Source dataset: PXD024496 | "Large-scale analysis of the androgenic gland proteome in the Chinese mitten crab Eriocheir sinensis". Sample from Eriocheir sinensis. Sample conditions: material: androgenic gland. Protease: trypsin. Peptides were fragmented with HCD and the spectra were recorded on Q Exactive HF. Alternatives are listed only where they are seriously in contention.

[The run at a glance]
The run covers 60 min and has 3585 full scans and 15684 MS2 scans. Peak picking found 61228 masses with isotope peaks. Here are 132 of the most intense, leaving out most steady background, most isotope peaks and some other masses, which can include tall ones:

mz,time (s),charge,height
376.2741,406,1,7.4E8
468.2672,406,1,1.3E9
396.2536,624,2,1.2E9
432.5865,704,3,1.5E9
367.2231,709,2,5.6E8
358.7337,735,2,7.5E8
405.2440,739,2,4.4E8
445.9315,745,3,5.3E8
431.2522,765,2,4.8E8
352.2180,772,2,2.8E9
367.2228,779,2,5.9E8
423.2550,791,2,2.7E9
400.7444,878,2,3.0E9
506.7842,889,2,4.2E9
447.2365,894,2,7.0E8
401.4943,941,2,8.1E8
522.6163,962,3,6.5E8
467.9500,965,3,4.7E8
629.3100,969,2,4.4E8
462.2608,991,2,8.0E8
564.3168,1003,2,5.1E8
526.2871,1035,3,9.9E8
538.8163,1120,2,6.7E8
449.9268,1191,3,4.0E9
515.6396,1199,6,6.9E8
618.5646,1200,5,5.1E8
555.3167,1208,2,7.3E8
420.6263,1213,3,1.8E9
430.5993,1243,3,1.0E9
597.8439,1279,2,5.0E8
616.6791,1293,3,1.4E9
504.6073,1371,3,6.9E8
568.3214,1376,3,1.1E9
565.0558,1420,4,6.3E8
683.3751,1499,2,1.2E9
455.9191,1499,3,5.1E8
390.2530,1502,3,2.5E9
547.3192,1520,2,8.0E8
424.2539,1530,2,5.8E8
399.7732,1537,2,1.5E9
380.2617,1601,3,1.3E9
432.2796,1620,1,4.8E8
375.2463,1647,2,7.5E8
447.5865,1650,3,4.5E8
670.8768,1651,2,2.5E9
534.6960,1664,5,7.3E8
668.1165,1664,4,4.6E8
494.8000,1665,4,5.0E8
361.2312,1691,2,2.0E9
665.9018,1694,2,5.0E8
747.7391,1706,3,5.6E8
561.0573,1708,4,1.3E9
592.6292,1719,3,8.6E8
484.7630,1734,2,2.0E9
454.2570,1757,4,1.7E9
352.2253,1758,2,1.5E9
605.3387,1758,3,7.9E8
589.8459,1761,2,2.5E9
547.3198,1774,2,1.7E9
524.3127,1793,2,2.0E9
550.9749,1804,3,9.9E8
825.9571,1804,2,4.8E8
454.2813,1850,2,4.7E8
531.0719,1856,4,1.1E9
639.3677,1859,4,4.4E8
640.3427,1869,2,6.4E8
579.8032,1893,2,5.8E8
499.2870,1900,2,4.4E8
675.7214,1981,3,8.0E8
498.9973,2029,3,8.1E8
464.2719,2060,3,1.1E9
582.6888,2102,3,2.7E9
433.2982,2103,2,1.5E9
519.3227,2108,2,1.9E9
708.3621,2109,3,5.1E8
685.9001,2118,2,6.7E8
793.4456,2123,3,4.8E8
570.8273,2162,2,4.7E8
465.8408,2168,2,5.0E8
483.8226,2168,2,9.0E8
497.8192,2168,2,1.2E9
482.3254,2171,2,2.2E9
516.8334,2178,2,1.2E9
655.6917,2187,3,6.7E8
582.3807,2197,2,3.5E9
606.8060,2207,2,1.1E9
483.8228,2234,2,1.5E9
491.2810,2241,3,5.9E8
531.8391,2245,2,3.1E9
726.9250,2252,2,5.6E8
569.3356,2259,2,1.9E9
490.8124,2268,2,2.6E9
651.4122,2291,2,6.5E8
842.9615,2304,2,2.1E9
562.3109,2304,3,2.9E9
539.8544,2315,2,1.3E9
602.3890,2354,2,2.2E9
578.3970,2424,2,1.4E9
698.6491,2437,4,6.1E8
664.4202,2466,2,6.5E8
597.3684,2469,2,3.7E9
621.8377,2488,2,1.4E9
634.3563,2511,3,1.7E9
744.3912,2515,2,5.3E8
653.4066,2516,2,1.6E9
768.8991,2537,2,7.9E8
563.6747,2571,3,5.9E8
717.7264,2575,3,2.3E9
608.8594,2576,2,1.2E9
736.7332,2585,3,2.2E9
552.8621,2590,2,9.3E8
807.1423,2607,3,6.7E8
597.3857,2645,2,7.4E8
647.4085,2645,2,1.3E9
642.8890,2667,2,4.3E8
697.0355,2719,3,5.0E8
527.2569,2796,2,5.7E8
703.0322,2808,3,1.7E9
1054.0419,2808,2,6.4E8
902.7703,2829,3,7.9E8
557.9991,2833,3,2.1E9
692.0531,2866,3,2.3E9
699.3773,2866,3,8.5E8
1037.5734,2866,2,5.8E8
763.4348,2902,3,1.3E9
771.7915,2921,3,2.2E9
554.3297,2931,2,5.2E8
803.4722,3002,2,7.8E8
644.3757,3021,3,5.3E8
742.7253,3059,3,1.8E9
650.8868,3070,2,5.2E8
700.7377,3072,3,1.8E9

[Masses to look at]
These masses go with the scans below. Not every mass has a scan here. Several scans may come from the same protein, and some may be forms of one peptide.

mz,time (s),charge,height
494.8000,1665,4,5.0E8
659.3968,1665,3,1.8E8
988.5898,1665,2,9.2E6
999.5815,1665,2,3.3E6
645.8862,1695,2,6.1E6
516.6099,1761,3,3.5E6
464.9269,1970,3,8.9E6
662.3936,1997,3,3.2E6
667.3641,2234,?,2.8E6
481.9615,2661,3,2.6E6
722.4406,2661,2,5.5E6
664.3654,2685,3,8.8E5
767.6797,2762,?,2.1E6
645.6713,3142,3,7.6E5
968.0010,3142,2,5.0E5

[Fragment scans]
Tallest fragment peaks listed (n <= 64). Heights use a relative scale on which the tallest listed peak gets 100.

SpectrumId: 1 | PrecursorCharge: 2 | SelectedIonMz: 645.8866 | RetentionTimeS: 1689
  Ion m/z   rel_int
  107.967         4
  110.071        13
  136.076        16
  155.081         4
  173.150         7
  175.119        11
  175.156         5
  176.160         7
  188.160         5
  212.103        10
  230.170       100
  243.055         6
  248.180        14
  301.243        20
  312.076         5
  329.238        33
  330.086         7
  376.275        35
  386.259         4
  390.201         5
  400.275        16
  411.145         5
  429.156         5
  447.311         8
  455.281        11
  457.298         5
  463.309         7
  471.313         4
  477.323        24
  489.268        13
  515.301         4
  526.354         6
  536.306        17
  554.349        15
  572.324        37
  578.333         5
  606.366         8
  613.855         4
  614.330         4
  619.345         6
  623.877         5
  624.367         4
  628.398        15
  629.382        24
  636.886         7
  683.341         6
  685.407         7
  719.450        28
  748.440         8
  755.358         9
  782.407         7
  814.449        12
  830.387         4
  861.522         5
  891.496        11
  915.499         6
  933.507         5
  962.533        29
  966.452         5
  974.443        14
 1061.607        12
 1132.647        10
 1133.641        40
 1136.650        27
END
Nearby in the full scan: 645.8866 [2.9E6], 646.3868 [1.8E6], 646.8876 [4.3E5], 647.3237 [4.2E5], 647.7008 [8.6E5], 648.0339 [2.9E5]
Assignment: [TMT6plex]-VAGN[Deamidated]LETK[TMT6plex]
Assignment confidence: confident, 99%
Other contenders: none
Fragment assignments:
- 230.170: intact tag
- 301.243: a1
- 329.238: b1
- 376.275: y1
- 400.275: b2
- 457.298: b3
- 477.323: y2
- 572.324: b4
- 606.366: y3
- 636.886: precursor-H2O^2
- 685.407: b5
- 719.450: y4
- 814.449: b6
- 891.496: y6
- 915.499: b7
- 962.533: y7

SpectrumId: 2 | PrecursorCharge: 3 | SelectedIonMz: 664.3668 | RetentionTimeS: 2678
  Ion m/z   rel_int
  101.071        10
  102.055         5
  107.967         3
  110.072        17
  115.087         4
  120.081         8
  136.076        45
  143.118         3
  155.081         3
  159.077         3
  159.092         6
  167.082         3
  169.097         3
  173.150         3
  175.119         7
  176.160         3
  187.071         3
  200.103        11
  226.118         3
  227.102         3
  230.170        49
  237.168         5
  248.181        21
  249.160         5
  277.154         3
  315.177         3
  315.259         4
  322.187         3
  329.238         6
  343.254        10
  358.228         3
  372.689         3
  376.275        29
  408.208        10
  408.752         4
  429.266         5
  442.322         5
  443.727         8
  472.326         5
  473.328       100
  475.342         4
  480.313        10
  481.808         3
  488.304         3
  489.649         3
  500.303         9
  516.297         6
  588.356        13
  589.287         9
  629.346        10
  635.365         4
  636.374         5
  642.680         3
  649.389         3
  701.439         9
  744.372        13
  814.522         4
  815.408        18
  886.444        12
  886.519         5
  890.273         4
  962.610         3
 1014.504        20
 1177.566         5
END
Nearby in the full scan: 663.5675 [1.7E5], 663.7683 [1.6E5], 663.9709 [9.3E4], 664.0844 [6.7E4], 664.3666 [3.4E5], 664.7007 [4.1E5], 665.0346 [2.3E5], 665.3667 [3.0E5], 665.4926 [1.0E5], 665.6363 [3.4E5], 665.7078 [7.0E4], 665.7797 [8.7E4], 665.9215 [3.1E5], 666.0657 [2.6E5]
Assignment: [TMT6plex]-QAAEN[Deamidated]AAQYLLDPK[TMT6plex]
Assignment confidence: confident, 99%
Other contenders: none
Fragment assignments:
- 101.071: Q immonium
- 102.055: E immonium
- 136.076: Y immonium
- 159.077: internal N[Deamidated]A-CO
- 187.071: internal N[Deamidated]A
- 200.103: internal AQ
- 230.170: intact tag
- 237.168: y2^2
- 249.160: internal YL-CO
- 277.154: internal YL
- 358.228: b1
- 376.275: y1
- 429.266: b2
- 473.328: y2
- 500.303: b3
- 588.356: y3
- 629.346: b4
- 701.439: y4
- 744.372: b5
- 814.522: y5
- 815.408: b6
- 886.444: b7
- 1014.504: b8
- 1177.566: b9

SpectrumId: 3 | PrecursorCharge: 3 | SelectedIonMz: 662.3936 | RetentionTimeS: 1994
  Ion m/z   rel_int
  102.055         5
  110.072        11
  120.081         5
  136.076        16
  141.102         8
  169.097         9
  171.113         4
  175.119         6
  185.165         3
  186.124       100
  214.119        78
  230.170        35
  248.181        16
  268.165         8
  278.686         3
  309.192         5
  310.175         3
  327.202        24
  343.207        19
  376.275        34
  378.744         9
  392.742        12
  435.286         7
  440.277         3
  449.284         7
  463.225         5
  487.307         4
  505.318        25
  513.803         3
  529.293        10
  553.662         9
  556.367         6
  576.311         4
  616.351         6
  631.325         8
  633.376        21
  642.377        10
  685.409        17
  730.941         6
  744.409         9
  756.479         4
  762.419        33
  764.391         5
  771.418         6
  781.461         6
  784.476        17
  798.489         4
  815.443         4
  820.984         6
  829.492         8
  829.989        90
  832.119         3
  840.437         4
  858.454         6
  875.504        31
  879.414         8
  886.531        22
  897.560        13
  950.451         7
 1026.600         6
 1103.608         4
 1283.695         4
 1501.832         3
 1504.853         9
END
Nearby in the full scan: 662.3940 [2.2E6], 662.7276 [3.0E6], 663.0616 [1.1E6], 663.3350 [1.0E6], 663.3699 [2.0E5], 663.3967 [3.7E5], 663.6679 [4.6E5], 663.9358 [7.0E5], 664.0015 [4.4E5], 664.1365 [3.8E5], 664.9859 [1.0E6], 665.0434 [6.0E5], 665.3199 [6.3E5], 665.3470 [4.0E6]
Assignment: NVLPTK[TMT6plex]EVIEQEK[TMT6plex]
Assignment confidence: confident, 99%
Other contenders: none
Fragment assignments:
- 102.055: E immonium
- 186.124: a2
- 214.119: b2
- 230.170: intact tag
- 309.192: b3-H2O
- 310.175: b3-NH3
- 327.202: b3
- 376.275: y1
- 487.307: y2-H2O
- 505.318: y2
- 553.662: y10^3
- 556.367: internal PTK[TMT6plex]
- 616.351: y3-NH3
- 633.376: y3
- 685.409: internal PTK[TMT6plex]E
- 730.941: y8^2
- 744.409: y4-H2O
- 762.419: y4
- 781.461: y9^2
- 784.476: internal PTK[TMT6plex]EV
- 820.984: y10-H2O^2
- 829.989: y10^2
- 875.504: y5
- 886.531: y11^2
- 897.560: internal PTK[TMT6plex]EVI
- 1103.608: y7

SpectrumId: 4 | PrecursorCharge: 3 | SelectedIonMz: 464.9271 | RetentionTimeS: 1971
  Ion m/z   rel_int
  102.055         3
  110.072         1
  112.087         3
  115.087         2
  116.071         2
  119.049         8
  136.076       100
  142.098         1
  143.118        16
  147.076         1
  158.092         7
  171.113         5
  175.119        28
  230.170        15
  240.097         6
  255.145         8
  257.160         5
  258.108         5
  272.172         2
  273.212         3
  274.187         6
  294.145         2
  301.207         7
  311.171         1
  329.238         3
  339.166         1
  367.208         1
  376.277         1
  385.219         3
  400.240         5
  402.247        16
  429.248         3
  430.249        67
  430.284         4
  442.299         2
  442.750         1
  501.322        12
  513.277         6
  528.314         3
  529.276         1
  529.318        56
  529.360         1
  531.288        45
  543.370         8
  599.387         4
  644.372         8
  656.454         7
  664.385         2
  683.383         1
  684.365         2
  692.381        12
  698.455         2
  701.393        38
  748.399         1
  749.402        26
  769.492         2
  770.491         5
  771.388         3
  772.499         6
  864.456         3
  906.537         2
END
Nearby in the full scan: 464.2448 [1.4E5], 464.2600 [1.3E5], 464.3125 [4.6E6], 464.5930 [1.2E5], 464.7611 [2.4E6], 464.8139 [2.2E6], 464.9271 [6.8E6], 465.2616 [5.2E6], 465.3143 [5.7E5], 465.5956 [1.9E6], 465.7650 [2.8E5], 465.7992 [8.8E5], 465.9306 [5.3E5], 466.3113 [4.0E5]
Assignment: [TMT6plex]-AEVYGIEQVR
Assignment confidence: confident, 99%
Other contenders: none
Fragment assignments:
- 102.055: E immonium
- 112.087: R-NH3 immonium
- 136.076: Y immonium
- 143.118: internal GI-CO
- 158.092: y1-NH3
- 171.113: internal GI
- 175.119: y1
- 230.170: intact tag
- 240.097: internal EQ-H2O
- 257.160: y2-NH3
- 258.108: internal EQ
- 273.212: a1
- 274.187: y2
- 301.207: b1
- 385.219: y3-NH3
- 402.247: y3
- 430.249: b2
- 501.322: a3
- 513.277: y4-H2O
- 529.318: b3
- 531.288: y4
- 644.372: y5
- 664.385: a4
- 683.383: y6-H2O
- 684.365: y6-NH3
- 692.381: b4
- 701.393: y6
- 749.402: b5
- 864.456: y7

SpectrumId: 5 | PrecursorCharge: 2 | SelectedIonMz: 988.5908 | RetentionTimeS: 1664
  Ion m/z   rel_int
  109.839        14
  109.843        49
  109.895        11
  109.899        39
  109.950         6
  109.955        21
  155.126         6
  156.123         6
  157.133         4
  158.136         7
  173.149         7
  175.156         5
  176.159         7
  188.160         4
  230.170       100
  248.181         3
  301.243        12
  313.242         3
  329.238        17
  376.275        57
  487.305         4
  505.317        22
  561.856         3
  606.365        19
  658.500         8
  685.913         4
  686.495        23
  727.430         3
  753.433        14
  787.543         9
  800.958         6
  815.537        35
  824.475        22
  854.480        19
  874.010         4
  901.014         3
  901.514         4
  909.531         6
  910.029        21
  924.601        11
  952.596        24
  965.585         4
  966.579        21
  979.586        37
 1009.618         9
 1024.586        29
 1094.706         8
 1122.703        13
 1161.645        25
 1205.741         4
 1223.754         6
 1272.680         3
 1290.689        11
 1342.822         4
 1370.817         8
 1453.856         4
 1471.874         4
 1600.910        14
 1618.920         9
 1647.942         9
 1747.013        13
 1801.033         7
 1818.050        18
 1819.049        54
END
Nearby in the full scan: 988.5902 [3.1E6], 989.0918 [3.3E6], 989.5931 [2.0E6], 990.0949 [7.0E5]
Assignment: [TMT6plex]-VK[TMT6plex]EHGLTFTEK[TMT6plex]
Assignment confidence: confident, 99%
Other contenders: none
Fragment assignments:
- 230.170: intact tag
- 301.243: a1
- 329.238: b1
- 376.275: y1
- 487.305: y2-H2O
- 505.317: y2
- 561.856: b6^2
- 606.365: y3
- 658.500: a2
- 685.913: b8^2
- 686.495: b2
- 727.430: b9-H2O^2
- 753.433: y4
- 787.543: a3
- 800.958: b10^2
- 815.537: b3
- 824.475: y10^2
- 854.480: y5
- 924.601: a4
- 952.596: b4
- 979.586: precursor-H2O^2
- 1009.618: b5
- 1024.586: y7
- 1094.706: a6
- 1122.703: b6
- 1161.645: y8
- 1205.741: b7-H2O
- 1223.754: b7
- 1272.680: y9-H2O
- 1290.689: y9
- 1342.822: a8
- 1370.817: b8
- 1453.856: b9-H2O
- 1471.874: b9
- 1600.910: b10
- 1647.942: y10

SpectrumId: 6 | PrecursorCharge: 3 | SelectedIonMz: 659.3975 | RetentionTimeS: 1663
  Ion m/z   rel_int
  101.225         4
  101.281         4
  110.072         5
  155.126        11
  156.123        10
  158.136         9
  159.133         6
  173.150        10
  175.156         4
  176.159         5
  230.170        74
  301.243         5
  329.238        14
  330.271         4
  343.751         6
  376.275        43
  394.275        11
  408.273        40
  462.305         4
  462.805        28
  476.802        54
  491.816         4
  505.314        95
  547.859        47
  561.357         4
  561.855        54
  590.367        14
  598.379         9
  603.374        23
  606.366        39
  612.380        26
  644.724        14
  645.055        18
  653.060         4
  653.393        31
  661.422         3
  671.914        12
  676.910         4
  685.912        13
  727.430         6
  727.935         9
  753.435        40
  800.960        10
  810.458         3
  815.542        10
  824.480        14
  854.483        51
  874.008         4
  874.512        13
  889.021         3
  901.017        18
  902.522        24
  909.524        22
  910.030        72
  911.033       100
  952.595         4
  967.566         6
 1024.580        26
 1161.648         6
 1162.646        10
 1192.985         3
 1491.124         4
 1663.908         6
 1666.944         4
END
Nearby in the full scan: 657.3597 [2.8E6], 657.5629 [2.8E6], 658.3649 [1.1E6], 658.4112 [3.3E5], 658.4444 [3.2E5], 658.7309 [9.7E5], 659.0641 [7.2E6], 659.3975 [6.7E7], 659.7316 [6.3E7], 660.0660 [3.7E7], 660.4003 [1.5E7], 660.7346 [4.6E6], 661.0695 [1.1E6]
Same neutral mass as scan 5, in a different charge state and at about the same time. Recurring here: scan 5's y1, y2, y3, y4, y5, y7, y8 and y10^2.
Assignment: [TMT6plex]-VK[TMT6plex]EHGLTFTEK[TMT6plex]
Assignment confidence: confident, 99%
Other contenders: none
Fragment assignments:
- 110.072: H immonium
- 230.170: intact tag
- 301.243: a1
- 329.238: b1
- 343.751: b2^2
- 376.275: y1
- 408.273: b3^2
- 476.802: b4^2
- 505.314: y2
- 561.855: b6^2
- 603.374: b7-H2O^2
- 606.366: y3
- 612.380: b7^2
- 653.393: precursor-H2O^3
- 676.910: b8-H2O^2
- 685.912: b8^2
- 727.430: b9-H2O^2
- 727.935: b9-H2O^2 M+1
- 753.435: y4
- 800.960: b10^2
- 815.542: b3
- 824.480: y10^2
- 854.483: y5
- 952.595: b4
- 967.566: y6
- 1024.580: y7
- 1161.648: y8

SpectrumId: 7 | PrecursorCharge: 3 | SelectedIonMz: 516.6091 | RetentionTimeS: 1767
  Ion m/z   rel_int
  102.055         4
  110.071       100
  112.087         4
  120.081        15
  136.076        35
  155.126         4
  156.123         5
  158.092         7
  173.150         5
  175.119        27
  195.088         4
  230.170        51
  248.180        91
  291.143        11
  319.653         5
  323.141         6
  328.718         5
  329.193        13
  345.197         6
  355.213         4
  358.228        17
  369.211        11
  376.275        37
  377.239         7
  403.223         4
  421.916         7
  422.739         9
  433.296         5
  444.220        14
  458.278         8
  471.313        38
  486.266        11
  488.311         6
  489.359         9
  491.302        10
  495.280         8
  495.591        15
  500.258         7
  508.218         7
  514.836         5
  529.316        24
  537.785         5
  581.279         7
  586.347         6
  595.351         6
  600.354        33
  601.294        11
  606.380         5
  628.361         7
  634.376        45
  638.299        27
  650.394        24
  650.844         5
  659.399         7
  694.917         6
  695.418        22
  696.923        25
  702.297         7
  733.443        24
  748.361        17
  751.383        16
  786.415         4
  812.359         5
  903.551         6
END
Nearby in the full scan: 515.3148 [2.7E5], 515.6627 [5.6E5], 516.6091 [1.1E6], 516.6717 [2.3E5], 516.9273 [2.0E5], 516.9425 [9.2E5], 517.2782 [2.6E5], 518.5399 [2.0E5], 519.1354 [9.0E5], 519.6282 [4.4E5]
Assignment: [TMT6plex]-QLYVLGHDAM[Oxidation]R
Assignment confidence: confident, 99%
Other contenders: none
Fragment assignments:
- 110.071: H immonium
- 112.087: R-NH3 immonium
- 136.076: Y immonium
- 158.092: y1-NH3
- 175.119: y1
- 230.170: intact tag
- 291.143: y5-CH4SO^2
- 323.141: y5^2
- 329.193: y3-CH4SO
- 358.228: b1
- 444.220: y4-CH4SO
- 471.313: b2
- 495.280: precursor-CH4SO^3
- 508.218: y4
- 581.279: y5-CH4SO
- 606.380: a3
- 634.376: b3
- 638.299: y6-CH4SO
- 702.297: y6
- 733.443: b4
- 751.383: y7-CH4SO
- 903.551: b6

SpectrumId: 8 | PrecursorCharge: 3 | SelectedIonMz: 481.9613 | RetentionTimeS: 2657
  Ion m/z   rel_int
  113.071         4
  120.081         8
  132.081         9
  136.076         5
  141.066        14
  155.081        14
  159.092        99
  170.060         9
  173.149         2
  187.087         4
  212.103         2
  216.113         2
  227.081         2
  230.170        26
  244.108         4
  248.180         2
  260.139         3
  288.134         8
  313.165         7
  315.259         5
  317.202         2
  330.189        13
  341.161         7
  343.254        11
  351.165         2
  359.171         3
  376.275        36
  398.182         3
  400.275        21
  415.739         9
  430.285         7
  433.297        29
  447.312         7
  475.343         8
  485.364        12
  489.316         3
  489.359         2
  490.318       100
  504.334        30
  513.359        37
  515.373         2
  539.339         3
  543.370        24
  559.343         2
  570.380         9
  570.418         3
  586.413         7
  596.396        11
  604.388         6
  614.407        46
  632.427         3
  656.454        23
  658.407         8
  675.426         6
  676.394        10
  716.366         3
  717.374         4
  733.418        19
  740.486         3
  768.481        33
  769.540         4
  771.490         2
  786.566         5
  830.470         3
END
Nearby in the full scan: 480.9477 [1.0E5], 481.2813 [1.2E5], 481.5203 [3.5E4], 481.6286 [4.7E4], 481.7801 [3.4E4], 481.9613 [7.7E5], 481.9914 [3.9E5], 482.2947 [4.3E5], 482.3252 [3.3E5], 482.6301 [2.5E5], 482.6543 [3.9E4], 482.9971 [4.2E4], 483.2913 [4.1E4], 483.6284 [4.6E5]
Assignment: [TMT6plex]-IGITPGWGGK[TMT6plex]
Assignment confidence: confident, 99%
Other contenders: none
Fragment assignments:
- 155.081: internal PG
- 159.092: W immonium
- 216.113: internal GW-CO
- 230.170: intact tag
- 244.108: internal GW
- 315.259: a1
- 330.189: y4-NH3^2
- 341.161: internal PGW
- 343.254: b1
- 376.275: y1
- 398.182: internal PGWG
- 400.275: b2
- 415.739: y6^2
- 433.297: y2
- 485.364: a3
- 490.318: y3
- 513.359: b3
- 586.413: a4
- 596.396: b4-H2O
- 614.407: b4
- 676.394: y4
- 733.418: y5
- 740.486: a6
- 768.481: b6
- 830.470: y6

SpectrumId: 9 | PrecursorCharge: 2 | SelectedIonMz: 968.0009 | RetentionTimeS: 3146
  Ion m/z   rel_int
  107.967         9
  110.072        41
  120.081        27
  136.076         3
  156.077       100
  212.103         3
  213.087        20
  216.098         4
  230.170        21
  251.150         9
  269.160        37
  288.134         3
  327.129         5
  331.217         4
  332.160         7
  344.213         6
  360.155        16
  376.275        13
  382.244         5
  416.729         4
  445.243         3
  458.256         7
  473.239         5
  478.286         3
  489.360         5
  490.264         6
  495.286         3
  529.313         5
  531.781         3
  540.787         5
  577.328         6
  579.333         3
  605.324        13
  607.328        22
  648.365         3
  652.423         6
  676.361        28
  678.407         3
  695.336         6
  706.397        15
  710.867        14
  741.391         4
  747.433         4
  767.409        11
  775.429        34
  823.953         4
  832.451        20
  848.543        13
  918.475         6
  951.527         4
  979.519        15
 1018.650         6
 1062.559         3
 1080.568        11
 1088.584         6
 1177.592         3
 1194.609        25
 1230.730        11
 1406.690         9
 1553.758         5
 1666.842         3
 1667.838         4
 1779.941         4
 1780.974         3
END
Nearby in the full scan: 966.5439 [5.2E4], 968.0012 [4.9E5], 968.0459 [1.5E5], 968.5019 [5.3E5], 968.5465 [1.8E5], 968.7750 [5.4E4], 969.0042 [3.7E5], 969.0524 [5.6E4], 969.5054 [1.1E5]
Assignment: [TMT6plex]-NNFAVGFTNPDFILH
Assignment confidence: confident, 99%
Other contenders: none
Fragment assignments:
- 110.072: H immonium
- 120.081: F immonium
- 156.077: y1
- 212.103: internal NP
- 213.087: internal PD
- 216.098: internal TN
- 230.170: intact tag
- 251.150: y2-H2O
- 269.160: y2
- 327.129: internal NPD
- 344.213: b1
- 360.155: internal PDF
- 382.244: y3
- 458.256: b2
- 473.239: internal PDFI
- 529.313: y4
- 577.328: a3
- 605.324: b3
- 648.365: a4
- 676.361: b4
- 741.391: y6
- 747.433: a5
- 775.429: b5
- 832.451: b6
- 951.527: a7
- 979.519: b7
- 1062.559: b8-H2O
- 1080.568: b8
- 1177.592: b9-NH3
- 1194.609: b9
- 1406.690: b11
- 1553.758: b12
- 1666.842: b13
- 1667.838: b13 M+1

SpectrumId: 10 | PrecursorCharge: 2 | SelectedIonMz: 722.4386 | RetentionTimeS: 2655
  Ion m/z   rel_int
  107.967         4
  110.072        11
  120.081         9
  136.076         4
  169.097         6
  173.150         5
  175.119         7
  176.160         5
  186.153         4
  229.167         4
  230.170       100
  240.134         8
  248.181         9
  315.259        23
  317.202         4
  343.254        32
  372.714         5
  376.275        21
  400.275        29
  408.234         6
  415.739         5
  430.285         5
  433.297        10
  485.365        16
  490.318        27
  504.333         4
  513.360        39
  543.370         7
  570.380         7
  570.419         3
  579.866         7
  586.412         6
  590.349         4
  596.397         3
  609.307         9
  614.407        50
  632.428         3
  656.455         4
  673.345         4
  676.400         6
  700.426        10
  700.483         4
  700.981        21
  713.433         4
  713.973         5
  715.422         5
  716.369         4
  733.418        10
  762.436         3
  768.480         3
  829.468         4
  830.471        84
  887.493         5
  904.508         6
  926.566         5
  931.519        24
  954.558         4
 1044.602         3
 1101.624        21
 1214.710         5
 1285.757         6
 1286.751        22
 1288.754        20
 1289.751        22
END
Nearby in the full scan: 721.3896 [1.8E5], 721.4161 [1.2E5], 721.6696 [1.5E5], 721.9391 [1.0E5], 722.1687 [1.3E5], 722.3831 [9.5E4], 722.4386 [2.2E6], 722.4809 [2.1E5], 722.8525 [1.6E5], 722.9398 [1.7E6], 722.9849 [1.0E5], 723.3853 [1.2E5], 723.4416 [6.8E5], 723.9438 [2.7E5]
Same neutral mass as scan 8, at another charge and at about the same time. Shared peaks include scan 8's b6, y1, y2, y3, y4, y5, y6 and y6^2.
Assignment: [TMT6plex]-IGITPGWGGK[TMT6plex]
Assignment confidence: confident, 99%
Other contenders: none
Fragment assignments:
- 230.170: intact tag
- 315.259: a1
- 343.254: b1
- 376.275: y1
- 400.275: b2
- 415.739: y6^2
- 433.297: y2
- 485.365: a3
- 490.318: y3
- 513.360: b3
- 586.412: a4
- 596.397: b4-H2O
- 614.407: b4
- 676.400: y4
- 713.433: precursor-H2O^2
- 733.418: y5
- 768.480: b6
- 830.471: y6
- 926.566: a7
- 931.519: y7
- 954.558: b7
- 1044.602: y8
- 1101.624: y9

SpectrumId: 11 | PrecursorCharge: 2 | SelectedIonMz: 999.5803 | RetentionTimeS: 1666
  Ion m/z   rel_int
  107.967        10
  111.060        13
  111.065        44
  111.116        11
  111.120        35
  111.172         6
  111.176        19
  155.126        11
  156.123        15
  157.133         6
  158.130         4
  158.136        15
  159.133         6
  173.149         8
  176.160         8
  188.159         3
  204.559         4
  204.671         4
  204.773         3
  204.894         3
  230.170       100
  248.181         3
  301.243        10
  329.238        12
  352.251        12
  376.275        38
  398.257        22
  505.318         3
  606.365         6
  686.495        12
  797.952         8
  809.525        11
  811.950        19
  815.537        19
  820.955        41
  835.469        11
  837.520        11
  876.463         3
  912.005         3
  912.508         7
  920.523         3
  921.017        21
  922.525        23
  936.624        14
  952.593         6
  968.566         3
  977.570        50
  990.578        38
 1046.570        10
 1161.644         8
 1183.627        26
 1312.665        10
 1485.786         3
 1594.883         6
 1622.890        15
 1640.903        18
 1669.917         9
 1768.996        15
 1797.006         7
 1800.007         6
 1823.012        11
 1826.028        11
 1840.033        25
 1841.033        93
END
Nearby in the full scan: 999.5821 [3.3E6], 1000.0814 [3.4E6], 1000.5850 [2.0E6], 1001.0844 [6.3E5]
Assignment: unassigned

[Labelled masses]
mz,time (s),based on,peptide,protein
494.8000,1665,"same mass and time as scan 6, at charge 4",[TMT6plex]-VK[TMT6plex]EHGLTFTEK[TMT6plex],Voltage-dependent anion-selective channel (D9IG67)
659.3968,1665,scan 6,[TMT6plex]-VK[TMT6plex]EHGLTFTEK[TMT6plex],Voltage-dependent anion-selective channel (D9IG67)
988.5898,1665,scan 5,[TMT6plex]-VK[TMT6plex]EHGLTFTEK[TMT6plex],Voltage-dependent anion-selective channel (D9IG67)
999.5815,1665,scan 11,unknown,-
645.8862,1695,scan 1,[TMT6plex]-VAGN[Deamidated]LETK[TMT6plex],Voltage-dependent anion-selective channel (D9IG67)
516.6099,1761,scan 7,[TMT6plex]-QLYVLGHDAM[Oxidation]R,E1 ubiquitin-activating enzyme (M9NPG8)
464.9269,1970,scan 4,[TMT6plex]-AEVYGIEQVR,E1 ubiquitin-activating enzyme (M9NPG8)
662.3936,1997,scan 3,NVLPTK[TMT6plex]EVIEQEK[TMT6plex],Thymosin-repeated protein 1 (C3U0D6)
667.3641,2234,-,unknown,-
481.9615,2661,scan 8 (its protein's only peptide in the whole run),[TMT6plex]-IGITPGWGGK[TMT6plex],glutamate dehydrogenase [NAD(P)(+)] (G3M5H4) (rests on one peptide)
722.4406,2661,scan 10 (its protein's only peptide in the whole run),[TMT6plex]-IGITPGWGGK[TMT6plex],glutamate dehydrogenase [NAD(P)(+)] (G3M5H4) (rests on one peptide)
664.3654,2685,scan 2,[TMT6plex]-QAAEN[Deamidated]AAQYLLDPK[TMT6plex],E1 ubiquitin-activating enzyme (M9NPG8)
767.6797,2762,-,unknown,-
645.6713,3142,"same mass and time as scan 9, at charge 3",[TMT6plex]-NNFAVGFTNPDFILH,Voltage-dependent anion-selective channel (D9IG67)
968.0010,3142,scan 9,[TMT6plex]-NNFAVGFTNPDFILH,Voltage-dependent anion-selective channel (D9IG67)

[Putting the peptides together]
- Scans 1, 5, 6 and 9: 3 peptides of Voltage-dependent anion-selective channel (D9IG67, Eriocheir sinensis). These scans cover residues 53-60, 63-73 and 166-180 of its 282 residues.
- Scans 2, 4 and 7: 3 peptides of E1 ubiquitin-activating enzyme (M9NPG8, Eriocheir sinensis). These scans cover residues 44-54, 642-655 and 757-766 of its 1037 residues.